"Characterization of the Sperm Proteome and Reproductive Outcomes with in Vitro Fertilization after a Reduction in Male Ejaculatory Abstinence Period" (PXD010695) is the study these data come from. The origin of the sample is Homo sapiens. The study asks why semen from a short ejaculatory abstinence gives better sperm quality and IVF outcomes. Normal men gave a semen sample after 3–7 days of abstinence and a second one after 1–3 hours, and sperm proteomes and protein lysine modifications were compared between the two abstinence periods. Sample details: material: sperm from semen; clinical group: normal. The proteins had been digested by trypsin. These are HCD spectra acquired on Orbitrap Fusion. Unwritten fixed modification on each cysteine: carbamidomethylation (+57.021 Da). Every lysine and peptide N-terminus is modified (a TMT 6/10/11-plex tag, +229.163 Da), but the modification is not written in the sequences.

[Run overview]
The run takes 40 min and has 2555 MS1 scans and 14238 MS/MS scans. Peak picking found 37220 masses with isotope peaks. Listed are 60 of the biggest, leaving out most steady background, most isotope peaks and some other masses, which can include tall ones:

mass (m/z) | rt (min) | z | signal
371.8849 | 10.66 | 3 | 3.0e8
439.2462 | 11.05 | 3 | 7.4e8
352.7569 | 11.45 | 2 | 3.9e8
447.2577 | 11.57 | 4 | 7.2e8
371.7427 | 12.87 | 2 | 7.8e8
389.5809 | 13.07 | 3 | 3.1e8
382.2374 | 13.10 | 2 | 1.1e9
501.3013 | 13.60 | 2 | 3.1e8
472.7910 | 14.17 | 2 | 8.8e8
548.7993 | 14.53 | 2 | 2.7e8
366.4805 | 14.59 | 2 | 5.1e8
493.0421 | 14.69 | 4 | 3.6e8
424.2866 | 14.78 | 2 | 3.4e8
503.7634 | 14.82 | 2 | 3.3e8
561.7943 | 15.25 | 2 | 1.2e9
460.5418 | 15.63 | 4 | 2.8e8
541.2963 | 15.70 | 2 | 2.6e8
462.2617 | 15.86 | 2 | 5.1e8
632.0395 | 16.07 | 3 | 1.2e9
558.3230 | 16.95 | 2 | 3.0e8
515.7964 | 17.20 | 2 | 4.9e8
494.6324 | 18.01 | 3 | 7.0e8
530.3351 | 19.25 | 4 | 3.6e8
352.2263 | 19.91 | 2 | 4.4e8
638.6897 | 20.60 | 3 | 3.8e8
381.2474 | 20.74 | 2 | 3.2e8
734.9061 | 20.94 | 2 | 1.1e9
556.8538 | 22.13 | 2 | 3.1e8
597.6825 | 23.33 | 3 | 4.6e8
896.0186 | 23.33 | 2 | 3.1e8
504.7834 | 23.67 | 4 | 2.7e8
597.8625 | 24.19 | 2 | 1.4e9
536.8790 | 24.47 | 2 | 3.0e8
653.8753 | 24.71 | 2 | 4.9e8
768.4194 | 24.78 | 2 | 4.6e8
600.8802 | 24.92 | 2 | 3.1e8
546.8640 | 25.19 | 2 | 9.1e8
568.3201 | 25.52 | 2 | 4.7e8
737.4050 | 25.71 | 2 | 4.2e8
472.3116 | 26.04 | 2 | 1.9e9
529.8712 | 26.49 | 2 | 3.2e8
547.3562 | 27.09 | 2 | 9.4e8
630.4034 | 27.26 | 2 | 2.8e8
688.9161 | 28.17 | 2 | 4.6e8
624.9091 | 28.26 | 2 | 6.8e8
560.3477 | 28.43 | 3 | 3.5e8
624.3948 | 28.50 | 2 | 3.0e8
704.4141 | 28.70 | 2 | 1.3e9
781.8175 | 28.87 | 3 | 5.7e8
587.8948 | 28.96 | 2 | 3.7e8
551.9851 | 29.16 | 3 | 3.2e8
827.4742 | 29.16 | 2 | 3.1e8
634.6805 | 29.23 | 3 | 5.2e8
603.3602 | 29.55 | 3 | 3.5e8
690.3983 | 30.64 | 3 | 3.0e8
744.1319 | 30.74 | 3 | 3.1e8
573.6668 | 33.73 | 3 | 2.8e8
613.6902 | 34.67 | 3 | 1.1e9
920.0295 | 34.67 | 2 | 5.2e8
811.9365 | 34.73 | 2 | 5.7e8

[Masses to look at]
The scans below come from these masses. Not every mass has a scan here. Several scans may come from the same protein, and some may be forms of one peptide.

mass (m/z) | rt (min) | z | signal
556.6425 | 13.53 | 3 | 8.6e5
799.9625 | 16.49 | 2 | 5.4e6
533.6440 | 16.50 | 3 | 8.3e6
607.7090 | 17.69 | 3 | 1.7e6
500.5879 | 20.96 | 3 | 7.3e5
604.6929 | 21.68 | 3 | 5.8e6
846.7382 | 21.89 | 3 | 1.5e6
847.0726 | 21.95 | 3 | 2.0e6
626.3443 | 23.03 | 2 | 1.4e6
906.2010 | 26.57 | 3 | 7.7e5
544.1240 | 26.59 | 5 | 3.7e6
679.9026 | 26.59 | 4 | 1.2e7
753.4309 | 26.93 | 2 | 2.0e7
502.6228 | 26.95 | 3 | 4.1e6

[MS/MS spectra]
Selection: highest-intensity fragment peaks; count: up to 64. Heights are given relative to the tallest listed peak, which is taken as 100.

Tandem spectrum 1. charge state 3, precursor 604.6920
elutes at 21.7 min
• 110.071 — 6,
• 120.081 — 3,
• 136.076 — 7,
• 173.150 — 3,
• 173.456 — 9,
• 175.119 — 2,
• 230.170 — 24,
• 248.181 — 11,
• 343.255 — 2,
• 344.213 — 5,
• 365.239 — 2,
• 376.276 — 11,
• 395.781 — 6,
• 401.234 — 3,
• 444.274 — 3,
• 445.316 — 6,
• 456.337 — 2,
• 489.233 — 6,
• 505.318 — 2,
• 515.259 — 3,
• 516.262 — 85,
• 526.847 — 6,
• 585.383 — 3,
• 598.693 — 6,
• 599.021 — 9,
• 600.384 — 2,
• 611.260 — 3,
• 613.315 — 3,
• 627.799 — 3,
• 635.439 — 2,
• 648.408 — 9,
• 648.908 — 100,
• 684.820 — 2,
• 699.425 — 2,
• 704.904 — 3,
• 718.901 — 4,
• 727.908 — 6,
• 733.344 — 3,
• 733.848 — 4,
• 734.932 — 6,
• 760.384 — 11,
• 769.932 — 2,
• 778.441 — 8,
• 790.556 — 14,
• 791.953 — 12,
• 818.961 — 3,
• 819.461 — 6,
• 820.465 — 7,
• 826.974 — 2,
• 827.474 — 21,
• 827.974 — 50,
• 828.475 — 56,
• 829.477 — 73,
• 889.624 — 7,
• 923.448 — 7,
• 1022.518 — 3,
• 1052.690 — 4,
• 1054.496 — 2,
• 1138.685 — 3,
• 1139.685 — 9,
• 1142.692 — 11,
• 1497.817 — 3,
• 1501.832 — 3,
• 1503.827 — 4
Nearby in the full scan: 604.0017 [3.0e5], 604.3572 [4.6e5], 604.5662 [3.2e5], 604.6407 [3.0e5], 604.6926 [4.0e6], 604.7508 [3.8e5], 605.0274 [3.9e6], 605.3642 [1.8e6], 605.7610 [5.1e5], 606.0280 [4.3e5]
Sequence: NGDPFYVGKK - very strong, 99%
From: Doublecortin domain-containing protein 2C (DCDC2C, A8MYV0)
Peak identities: immonium F 120.081, immonium Y 136.076, intact tag 230.170, b1 344.213, y1 376.276, y3^2 395.781, b2 401.234, y4^2 445.316, b3 516.262, y5^2 526.847, precursor-18^3 598.693, precursor-17^3 599.021, y6^2 600.384, b4 613.315, y7^2 648.908, b9^2 718.901, y9^2 734.932, b5 760.384, y3 790.556, y4 889.624, b6 923.448, b7 1022.518, y5 1052.690

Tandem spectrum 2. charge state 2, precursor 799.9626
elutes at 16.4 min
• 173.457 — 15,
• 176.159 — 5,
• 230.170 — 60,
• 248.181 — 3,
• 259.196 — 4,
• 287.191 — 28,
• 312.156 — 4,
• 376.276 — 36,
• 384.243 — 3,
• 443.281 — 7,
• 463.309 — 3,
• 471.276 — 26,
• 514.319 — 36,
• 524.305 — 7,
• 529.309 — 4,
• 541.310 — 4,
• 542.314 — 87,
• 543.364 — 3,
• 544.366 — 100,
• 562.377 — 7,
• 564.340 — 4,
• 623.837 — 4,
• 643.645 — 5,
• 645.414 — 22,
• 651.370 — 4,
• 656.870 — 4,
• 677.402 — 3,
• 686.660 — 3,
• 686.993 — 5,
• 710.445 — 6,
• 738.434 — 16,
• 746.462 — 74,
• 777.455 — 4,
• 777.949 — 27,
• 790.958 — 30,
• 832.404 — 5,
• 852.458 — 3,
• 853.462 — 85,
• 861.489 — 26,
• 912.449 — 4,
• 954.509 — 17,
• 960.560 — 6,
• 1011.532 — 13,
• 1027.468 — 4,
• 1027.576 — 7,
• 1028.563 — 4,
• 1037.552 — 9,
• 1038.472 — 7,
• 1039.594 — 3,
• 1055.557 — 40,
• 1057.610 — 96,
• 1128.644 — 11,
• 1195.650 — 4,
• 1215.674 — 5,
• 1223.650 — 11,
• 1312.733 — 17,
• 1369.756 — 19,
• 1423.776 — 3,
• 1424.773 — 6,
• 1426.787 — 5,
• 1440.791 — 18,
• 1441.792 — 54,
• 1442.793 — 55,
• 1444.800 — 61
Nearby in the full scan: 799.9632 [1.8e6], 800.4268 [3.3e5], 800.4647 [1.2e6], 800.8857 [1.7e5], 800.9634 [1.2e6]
Sequence: GPSAPVDTTPAK - very strong, 99%
From: Doublecortin domain-containing protein 2C (DCDC2C, A8MYV0)
Peak identities: intact tag 230.170, a1 259.196, b1 287.191, internal PVD 312.156, y1 376.276, b2 384.243, a3 443.281, b3 471.276, a4 514.319, b4-18 524.305, y8^2 529.309, b4 542.314, y3 544.366, y4 645.414, y11^2 656.870, a6 710.445, b6 738.434, y5 746.462, precursor-18^2 790.958, b7 853.462, y6 861.489, b8 954.509, y7 960.560, b9-18 1037.552, y8-18 1039.594, b9 1055.557, y8 1057.610, y9 1128.644, a11 1195.650, y10 1215.674, b11 1223.650, y11 1312.733

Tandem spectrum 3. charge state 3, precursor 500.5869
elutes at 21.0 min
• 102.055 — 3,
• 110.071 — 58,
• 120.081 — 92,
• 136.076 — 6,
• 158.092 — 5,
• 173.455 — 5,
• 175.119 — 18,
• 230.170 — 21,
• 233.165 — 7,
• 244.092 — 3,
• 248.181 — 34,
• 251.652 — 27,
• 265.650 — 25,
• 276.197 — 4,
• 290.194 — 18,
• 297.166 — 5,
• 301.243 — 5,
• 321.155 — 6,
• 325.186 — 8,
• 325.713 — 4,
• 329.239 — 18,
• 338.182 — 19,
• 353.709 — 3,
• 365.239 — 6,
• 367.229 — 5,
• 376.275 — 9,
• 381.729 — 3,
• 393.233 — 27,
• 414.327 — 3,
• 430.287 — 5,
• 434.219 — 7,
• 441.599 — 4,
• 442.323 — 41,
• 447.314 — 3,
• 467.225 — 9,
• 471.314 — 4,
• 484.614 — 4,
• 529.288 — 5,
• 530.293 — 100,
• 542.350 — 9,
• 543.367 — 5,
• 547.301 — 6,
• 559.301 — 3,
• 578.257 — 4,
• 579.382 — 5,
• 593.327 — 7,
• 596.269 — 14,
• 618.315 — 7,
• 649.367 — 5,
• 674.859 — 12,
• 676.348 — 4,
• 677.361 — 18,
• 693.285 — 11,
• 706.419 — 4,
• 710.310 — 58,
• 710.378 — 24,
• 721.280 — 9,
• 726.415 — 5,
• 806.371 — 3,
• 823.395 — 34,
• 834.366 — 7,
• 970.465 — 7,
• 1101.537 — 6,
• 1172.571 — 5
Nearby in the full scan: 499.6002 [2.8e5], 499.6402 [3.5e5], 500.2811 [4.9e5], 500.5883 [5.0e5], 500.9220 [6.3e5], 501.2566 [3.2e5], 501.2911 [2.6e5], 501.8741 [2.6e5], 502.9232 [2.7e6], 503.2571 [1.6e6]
Sequence: YHFLNEEYR - very strong, 99%
From: Coiled-coil domain-containing protein 136 (CCDC136, Q96JN2)
Peak identities: immonium E 102.055, immonium H 110.071, immonium F 120.081, immonium Y 136.076, y1-17 158.092, y1 175.119, intact tag 230.170, internal NE 244.092, b2^2 265.650, y2-17 321.155, y2 338.182, a1 365.239, b1 393.233, y3 467.225, b2 530.293, y4-18 578.257, y4 596.269, a3 649.367, b3 677.361, y5-17 693.285, y5 710.310, y6-17 806.371, y6 823.395, y7 970.465

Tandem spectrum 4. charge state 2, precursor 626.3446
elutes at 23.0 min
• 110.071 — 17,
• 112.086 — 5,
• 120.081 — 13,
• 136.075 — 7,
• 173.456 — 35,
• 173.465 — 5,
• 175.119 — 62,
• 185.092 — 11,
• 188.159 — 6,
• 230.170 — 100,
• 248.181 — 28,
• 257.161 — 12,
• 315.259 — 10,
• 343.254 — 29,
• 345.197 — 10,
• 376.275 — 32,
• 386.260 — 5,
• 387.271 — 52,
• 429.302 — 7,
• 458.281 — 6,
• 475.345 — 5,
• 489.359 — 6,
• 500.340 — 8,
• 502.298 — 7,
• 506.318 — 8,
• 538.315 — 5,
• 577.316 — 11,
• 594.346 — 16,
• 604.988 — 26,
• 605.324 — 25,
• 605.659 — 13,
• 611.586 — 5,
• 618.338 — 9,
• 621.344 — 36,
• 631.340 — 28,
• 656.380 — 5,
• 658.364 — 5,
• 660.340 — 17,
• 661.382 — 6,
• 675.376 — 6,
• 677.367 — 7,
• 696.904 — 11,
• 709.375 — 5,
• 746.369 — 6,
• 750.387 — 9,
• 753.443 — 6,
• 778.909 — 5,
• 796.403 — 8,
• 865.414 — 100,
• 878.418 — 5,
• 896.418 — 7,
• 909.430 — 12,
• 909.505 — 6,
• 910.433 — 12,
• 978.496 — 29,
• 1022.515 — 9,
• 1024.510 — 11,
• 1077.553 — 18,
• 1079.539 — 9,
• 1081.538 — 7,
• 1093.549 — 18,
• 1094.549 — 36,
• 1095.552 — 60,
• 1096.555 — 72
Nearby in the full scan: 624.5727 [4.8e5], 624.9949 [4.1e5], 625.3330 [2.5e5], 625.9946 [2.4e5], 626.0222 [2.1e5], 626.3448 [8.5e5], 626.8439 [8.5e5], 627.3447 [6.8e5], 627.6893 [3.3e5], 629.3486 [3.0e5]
Sequence: LYDEDIVR - very strong, 99%
From: Cilia- and flagella-associated protein 300 (CFAP300, Q9BRQ4)
Peak identities: immonium R-17 112.086, immonium Y 136.075, y1 175.119, intact tag 230.170, y2-17 257.161, a1 315.259, b1 343.254, y3 387.271, y4 502.298, b2 506.318, b3 621.344, y5 631.340, y6 746.369, b4 750.387, b5 865.414, y7 909.430, y7 isotope 910.433, b6 978.496

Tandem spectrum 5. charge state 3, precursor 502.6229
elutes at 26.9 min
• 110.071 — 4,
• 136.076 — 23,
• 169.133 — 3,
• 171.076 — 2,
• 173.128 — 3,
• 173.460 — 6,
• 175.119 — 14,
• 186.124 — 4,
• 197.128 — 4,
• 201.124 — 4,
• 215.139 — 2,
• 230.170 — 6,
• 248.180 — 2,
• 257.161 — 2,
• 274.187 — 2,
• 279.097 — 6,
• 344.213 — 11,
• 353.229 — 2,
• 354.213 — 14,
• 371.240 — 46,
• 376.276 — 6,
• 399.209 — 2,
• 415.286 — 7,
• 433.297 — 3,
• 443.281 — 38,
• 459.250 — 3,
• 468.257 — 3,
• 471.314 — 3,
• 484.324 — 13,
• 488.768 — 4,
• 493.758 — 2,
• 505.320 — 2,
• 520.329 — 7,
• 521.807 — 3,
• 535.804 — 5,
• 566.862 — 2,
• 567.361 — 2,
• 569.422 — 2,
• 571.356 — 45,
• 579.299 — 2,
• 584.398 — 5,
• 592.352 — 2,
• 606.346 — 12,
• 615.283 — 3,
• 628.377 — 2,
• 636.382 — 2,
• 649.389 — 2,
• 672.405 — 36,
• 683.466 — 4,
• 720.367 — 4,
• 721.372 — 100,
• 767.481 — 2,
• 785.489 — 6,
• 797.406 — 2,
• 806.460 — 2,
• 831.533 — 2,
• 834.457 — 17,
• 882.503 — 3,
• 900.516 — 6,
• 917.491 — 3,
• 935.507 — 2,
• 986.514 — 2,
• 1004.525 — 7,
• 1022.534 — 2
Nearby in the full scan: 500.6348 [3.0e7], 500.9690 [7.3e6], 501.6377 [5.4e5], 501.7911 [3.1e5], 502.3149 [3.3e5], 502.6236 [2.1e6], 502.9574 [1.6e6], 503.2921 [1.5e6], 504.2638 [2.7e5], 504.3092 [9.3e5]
Sequence: NVYDLTSIPVR - very strong, 99%
From: FAS-associated factor 1 (FAF1, Q9UNN5)
Peak identities: immonium Y 136.076, internal PV-28 169.133, internal SI-28 173.128, y1 175.119, y3^2 186.124, internal PV 197.128, internal SI 201.124, internal LT 215.139, intact tag 230.170, y2-17 257.161, y2 274.187, internal YD 279.097, b1 344.213, y3-18 353.229, y3-17 354.213, y3 371.240, a2 415.286, b2 443.281, y4 484.324, y5 571.356, b3 606.346, y6 672.405, b4 721.372, y7-18 767.481, y7 785.489, a5 806.460, b5 834.457, y8-18 882.503, y8 900.516, b6-18 917.491, b6 935.507, b7-18 1004.525, b7 1022.534

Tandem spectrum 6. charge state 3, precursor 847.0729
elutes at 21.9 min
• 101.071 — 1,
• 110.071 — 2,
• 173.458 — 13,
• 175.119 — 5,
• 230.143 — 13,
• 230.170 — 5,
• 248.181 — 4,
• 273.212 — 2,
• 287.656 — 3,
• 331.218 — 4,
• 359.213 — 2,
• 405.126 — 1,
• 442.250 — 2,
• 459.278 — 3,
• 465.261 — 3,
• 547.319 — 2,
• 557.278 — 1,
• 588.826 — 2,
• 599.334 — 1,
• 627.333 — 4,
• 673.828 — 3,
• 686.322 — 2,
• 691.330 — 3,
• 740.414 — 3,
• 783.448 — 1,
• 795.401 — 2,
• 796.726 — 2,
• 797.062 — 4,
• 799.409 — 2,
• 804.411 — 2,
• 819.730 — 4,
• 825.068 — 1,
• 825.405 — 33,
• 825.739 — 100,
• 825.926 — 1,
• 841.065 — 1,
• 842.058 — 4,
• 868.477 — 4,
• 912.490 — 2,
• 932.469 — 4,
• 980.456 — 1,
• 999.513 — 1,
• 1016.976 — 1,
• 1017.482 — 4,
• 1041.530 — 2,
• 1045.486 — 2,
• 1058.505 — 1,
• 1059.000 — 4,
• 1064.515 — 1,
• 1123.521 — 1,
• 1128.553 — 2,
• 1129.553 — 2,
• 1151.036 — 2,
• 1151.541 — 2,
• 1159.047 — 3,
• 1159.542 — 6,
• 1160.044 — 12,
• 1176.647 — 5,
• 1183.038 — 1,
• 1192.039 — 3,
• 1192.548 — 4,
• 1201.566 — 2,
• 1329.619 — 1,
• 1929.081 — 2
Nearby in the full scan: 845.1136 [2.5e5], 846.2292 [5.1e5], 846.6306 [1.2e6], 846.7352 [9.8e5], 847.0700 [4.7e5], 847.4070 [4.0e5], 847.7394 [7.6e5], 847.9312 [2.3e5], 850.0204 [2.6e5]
Sequence: EM[Oxidation]GQLQMEQCELLEDQRR picked at isotope +1 - very strong, 99%
From: Coiled-coil domain-containing protein 136 (CCDC136, Q96JN2)
Peak identities: immonium Q 101.071, y1 175.119, y3^2 230.143, intact tag 230.170, y4^2 287.656, y2 331.218, b1 359.213, y3-17 442.250, y3 459.278, y7^2 465.261, y4-17 557.278, b4-64 627.333, y10^2 673.828, y5-17 686.322, b4 691.330, b5-64 740.414, y6-17 799.409, b5 804.411, precursor-64^3 825.405, precursor-64^3 isotope 825.739, precursor-17^3 841.065, b6-64 868.477, y7-17 912.490, b6 932.469, b7-64 999.513, y16^2 1016.976, y16^2 isotope 1017.482, y8-17 1041.530, b8-64 1128.553, b8-64 isotope 1129.553, b8 1192.548, y9-17 1201.566, y10-17 1329.619

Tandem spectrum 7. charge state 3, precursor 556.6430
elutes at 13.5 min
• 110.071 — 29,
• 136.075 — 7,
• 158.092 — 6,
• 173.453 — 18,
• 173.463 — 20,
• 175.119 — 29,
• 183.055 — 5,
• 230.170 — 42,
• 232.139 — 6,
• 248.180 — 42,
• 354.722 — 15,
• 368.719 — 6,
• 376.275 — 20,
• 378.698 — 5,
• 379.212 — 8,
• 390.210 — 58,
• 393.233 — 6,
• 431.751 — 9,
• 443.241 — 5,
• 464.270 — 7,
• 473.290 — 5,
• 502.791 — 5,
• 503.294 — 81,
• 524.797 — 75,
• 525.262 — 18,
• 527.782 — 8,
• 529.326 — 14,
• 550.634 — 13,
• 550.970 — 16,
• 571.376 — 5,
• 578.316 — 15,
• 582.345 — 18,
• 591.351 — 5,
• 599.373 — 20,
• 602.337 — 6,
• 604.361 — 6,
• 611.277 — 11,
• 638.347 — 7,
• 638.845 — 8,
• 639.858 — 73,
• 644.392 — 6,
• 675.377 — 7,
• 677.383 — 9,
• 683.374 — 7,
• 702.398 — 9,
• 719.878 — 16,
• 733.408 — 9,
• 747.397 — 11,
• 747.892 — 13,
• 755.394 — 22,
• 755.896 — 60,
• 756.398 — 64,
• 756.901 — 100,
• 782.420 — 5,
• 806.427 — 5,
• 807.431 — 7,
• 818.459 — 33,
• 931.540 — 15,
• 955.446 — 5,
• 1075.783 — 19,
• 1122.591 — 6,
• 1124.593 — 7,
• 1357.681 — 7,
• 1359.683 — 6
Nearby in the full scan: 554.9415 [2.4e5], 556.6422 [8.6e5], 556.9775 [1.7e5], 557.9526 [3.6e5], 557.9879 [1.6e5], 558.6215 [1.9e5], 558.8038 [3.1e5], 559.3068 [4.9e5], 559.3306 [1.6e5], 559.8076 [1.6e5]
Sequence: YANVEKN[Deamidated]SQR - very strong, 99%
From: Doublecortin domain-containing protein 2C (DCDC2C, A8MYV0)
Peak identities: immonium Y 136.075, y1-17 158.092, y1 175.119, intact tag 230.170, y3 390.210, b1 393.233, y5^2 431.751, b2 464.270, precursor-18^3 550.634, precursor-17^3 550.970, b3 578.316, b6^2 582.345, internal EKN[Deamidated] 602.337, y9^2 638.347, y9^2 isotope 638.845, b7^2 639.858, b4 677.383, b8^2 683.374, b9^2 747.397, b9^2 isotope 747.892, b5 806.427

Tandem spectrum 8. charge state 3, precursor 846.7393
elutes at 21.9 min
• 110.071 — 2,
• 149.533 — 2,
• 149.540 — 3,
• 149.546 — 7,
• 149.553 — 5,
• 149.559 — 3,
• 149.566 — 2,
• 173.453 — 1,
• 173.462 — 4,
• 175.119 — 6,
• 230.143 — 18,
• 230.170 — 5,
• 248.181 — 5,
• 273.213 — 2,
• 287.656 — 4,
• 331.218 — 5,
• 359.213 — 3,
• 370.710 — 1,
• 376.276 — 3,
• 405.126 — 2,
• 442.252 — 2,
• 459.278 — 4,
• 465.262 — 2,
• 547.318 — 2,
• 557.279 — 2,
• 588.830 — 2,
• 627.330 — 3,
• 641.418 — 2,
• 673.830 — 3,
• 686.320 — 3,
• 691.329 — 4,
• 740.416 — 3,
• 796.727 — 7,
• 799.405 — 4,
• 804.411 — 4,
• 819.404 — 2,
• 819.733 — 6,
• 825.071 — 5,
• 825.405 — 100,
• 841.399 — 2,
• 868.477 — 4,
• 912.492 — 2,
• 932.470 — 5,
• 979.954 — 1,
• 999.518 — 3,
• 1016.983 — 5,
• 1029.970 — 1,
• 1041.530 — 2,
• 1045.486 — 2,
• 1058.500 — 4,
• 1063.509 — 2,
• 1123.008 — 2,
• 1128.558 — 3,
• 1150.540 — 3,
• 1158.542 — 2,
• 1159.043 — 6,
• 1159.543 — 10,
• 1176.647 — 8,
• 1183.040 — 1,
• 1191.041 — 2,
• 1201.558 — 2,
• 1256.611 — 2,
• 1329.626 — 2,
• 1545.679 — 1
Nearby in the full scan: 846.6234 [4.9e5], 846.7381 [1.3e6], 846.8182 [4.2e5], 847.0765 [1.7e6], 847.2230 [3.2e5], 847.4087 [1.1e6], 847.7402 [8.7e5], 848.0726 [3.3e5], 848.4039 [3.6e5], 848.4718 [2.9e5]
Sequence: EM[Oxidation]GQLQMEQCELLEDQRR - very strong, 99%
From: Coiled-coil domain-containing protein 136 (CCDC136, Q96JN2)
Peak identities: y1 175.119, y3^2 230.143, intact tag 230.170, y4^2 287.656, y2 331.218, b1 359.213, y3-17 442.252, y3 459.278, y7^2 465.262, y4-17 557.279, b4-64 627.330, y10^2 673.830, y5-17 686.320, b4 691.329, b5-64 740.416, y6-17 799.405, b5 804.411, precursor-64^3 825.405, b6-64 868.477, y7-17 912.492, b6 932.470, y15-17^2 979.954, b7-64 999.518, y16^2 1016.983, y8-17 1041.530, b7 1063.509, b8-64 1128.558, y9-17 1201.558, b9-64 1256.611, y10-17 1329.626, b11-64 1545.679

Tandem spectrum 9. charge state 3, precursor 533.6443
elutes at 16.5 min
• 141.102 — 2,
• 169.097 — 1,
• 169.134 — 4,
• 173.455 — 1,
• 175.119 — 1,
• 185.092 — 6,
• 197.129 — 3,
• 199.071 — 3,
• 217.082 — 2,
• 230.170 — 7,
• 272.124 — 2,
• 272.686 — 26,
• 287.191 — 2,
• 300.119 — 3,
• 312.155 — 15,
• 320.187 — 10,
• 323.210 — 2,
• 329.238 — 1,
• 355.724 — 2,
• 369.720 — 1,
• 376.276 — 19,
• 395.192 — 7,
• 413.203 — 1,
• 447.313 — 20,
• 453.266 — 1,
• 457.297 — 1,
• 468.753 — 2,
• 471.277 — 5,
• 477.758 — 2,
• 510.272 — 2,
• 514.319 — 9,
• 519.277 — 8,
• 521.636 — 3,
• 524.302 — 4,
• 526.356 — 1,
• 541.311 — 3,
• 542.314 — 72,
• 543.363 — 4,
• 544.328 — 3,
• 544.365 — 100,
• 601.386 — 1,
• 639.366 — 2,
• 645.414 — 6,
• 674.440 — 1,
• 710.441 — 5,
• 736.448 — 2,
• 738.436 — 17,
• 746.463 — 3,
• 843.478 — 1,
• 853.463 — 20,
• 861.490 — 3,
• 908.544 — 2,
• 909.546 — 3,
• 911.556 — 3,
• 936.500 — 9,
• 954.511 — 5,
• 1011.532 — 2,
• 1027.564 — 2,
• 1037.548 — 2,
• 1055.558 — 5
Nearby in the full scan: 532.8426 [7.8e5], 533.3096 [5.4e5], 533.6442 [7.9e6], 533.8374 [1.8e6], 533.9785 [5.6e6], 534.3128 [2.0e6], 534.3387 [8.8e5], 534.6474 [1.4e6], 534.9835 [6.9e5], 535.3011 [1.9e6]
The same neutral mass as scan 2, at another charge and at about the same time. The peaks in common include scan 2's b7, b8, b9, y1, y3, y4, y5 and y6.
Sequence: GPSAPVDTTPAK - very strong, 99%
From: Doublecortin domain-containing protein 2C (DCDC2C, A8MYV0)
Peak identities: internal AP-28 141.102, internal AP 169.097, internal PV-28 169.134, internal PS 185.092, internal PV 197.129, internal DT-18 199.071, internal DT 217.082, intact tag 230.170, y3^2 272.686, b1 287.191, internal PVD 312.155, y4^2 323.210, y1 376.276, internal PVDT 413.203, y2 447.313, b3-18 453.266, b3 471.277, a4 514.319, b4-18 524.302, y3-18 526.356, b4 542.314, y3 544.365, b5 639.366, y4 645.414, a6 710.441, b6 738.436, y5 746.463, y6-18 843.478, b7 853.463, y6 861.490, b8-18 936.500, b8 954.511, a9 1027.564, b9-18 1037.548, b9 1055.558

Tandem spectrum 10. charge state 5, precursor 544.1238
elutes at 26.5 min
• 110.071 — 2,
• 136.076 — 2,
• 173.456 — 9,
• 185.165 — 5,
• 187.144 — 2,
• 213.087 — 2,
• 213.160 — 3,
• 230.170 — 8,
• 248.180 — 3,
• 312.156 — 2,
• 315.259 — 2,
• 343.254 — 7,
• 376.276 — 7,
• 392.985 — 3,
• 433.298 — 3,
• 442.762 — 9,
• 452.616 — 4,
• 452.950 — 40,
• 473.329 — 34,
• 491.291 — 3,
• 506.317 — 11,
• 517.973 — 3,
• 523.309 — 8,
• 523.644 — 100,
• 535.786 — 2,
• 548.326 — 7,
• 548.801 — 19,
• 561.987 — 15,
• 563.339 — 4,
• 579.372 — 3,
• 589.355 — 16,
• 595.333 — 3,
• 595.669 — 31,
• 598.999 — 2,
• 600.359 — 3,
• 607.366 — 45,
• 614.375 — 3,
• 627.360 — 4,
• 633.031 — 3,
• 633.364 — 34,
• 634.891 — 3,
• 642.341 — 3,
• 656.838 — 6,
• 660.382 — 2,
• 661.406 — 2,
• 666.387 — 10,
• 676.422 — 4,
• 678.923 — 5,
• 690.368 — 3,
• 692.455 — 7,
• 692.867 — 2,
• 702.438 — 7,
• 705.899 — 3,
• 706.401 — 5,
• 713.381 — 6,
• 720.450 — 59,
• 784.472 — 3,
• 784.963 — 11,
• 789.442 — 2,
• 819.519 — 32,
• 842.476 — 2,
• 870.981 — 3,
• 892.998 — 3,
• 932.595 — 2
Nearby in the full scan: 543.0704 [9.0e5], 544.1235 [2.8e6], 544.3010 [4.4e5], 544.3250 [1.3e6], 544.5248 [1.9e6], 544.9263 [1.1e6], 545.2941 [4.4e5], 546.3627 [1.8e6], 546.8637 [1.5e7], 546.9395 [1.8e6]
Sequence: LYTLVLTDPDAPSRKDPK - very strong, 99%
From: Phosphatidylethanolamine-binding protein 1 (PEBP1, P30086)
Peak identities: immonium Y 136.076, internal LV-28 185.165, internal DP 213.087, internal LV 213.160, intact tag 230.170, a1 315.259, b1 343.254, y1 376.276, y8^3 452.950, y2 473.329, y9^3 491.291, b2 506.317, y10^3 523.644, y11^3 561.987, a3 579.372, b3-18 589.355, y12^3 595.669, b3 607.366, y13^3 633.364, y7-17^2 634.891, y14^3 666.387, y8^2 678.923, a4 692.455, b4-18 702.438, b4 720.450, y10^2 784.963, b5 819.519, y11^2 842.476, y12^2 892.998, b6 932.595

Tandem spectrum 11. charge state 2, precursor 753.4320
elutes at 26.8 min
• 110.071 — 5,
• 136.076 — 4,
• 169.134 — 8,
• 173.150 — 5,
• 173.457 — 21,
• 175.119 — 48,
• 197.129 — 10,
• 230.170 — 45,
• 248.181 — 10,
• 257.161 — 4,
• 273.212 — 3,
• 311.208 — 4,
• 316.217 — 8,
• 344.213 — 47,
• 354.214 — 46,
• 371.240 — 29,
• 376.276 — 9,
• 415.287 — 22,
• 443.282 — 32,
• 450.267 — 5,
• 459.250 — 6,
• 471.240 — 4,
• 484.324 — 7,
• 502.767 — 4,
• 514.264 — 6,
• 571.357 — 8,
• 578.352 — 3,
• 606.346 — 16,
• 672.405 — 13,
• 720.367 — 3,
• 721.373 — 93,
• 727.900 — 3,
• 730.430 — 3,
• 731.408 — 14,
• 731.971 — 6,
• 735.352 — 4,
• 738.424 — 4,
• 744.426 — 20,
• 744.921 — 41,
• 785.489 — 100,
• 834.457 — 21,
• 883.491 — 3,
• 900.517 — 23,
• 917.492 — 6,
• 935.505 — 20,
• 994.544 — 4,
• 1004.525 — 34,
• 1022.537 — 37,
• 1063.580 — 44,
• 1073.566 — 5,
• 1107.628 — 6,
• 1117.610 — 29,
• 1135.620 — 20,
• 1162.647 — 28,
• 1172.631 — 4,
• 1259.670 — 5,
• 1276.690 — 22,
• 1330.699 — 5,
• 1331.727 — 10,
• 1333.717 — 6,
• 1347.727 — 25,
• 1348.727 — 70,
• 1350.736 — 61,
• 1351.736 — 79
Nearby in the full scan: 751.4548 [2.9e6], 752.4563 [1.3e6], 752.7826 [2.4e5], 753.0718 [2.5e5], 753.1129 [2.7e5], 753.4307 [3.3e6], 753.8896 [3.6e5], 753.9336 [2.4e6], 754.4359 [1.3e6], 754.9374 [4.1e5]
Same neutral mass as scan 5, at another charge and at about the same time. Recurring here: scan 5's b7, y1, y3, y4, y5, y6, y7 and y8.
Sequence: NVYDLTSIPVR - very strong, 99%
From: FAS-associated factor 1 (FAF1, Q9UNN5)
Peak identities: immonium Y 136.076, internal PV-28 169.134, y1 175.119, internal PV 197.129, intact tag 230.170, y2-17 257.161, a1 316.217, b1 344.213, y3-17 354.214, y3 371.240, a2 415.287, b2 443.282, y4 484.324, y5 571.357, a3 578.352, b3 606.346, y6 672.405, b4 721.373, precursor-18^2 744.426, precursor-17^2 744.921, y7 785.489, b5 834.457, y8-17 883.491, y8 900.517, b6-18 917.492, b6 935.505, a7 994.544, b7-18 1004.525, b7 1022.537, y9 1063.580, a8 1107.628, b8-18 1117.610, b8 1135.620, y10 1162.647

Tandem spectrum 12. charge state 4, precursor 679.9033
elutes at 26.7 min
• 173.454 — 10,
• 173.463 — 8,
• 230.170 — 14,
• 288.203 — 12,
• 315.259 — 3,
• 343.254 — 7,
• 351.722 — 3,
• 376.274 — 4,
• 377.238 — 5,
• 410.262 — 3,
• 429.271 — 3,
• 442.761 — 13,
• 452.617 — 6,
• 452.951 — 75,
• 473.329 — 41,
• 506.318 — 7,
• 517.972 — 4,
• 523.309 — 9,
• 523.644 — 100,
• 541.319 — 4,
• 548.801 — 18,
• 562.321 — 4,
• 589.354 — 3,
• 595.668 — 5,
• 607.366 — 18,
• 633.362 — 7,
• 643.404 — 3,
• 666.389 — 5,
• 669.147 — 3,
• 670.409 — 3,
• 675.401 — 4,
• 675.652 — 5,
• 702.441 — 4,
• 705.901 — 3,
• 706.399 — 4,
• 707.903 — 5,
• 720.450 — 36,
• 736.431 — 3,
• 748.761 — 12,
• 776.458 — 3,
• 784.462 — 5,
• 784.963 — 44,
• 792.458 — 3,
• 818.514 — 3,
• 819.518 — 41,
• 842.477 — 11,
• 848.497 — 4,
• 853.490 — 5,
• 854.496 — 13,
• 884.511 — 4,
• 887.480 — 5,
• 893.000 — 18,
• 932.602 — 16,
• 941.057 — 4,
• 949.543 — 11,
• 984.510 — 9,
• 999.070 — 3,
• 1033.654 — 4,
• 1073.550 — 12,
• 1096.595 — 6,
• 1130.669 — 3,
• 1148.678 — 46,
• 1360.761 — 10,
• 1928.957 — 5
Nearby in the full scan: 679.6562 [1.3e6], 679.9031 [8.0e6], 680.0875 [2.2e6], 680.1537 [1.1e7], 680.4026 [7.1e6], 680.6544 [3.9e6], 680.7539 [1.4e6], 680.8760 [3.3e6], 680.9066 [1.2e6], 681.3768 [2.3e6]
Same neutral mass as scan 10, in a different charge state and at about the same time. Shared peaks include scan 10's y8^3, y10^2, y10^3, y11^2, y12^2, y12^3, y13^3 and y14^3.
Sequence: LYTLVLTDPDAPSRKDPK - very strong, 99%
From: Phosphatidylethanolamine-binding protein 1 (PEBP1, P30086)
Peak identities: intact tag 230.170, a1 315.259, b1 343.254, y1 376.274, y7^3 429.271, y8^3 452.951, y2 473.329, b2 506.318, y10^3 523.644, b3-18 589.354, y12^3 595.668, b3 607.366, y13^3 633.362, y7^2 643.404, y14^3 666.389, y8-17^2 670.409, precursor-18^4 675.401, precursor-17^4 675.652, b4-18 702.441, b4 720.450, y9^2 736.431, b16^3 748.761, y10^2 784.963, b5 819.518, y11^2 842.477, y12^2 893.000, b6 932.602, y13^2 949.543, y14^2 999.070, b7 1033.654, b8-18 1130.669, b8 1148.678, b10 1360.761

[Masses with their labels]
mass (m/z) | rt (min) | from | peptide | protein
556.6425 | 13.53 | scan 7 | YANVEKN[Deamidated]SQR | DCDC2C
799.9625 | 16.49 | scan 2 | GPSAPVDTTPAK | DCDC2C
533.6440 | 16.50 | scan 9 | GPSAPVDTTPAK | DCDC2C
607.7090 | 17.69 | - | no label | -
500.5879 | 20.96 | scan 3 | YHFLNEEYR | CCDC136
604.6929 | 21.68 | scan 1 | NGDPFYVGKK | DCDC2C
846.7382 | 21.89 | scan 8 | EM[Oxidation]GQLQMEQCELLEDQRR | CCDC136
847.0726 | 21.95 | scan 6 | EM[Oxidation]GQLQMEQCELLEDQRR picked at isotope +1 | CCDC136
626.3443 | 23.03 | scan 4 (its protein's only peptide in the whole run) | LYDEDIVR | CFAP300 (rests on one peptide)
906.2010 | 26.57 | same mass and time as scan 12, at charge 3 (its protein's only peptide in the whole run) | LYTLVLTDPDAPSRKDPK | PEBP1 (rests on one peptide)
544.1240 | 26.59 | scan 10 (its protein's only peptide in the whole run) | LYTLVLTDPDAPSRKDPK | PEBP1 (rests on one peptide)
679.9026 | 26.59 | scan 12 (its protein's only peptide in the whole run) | LYTLVLTDPDAPSRKDPK | PEBP1 (rests on one peptide)
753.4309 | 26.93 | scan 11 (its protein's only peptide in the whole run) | NVYDLTSIPVR | FAF1 (rests on one peptide)
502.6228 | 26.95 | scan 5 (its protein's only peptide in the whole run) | NVYDLTSIPVR | FAF1 (rests on one peptide)

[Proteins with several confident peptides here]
- Scans 1, 2, 7 and 9: 3 peptides of Doublecortin domain-containing protein 2C (DCDC2C, A8MYV0). These scans cover residues 5-16, 23-32 and 230-239 of its 364 residues.
- Scans 3, 6 and 8: 2 peptides of Coiled-coil domain-containing protein 136 (CCDC136, Q96JN2). These scans cover residues 233-241 and 556-573 of its 1154 residues.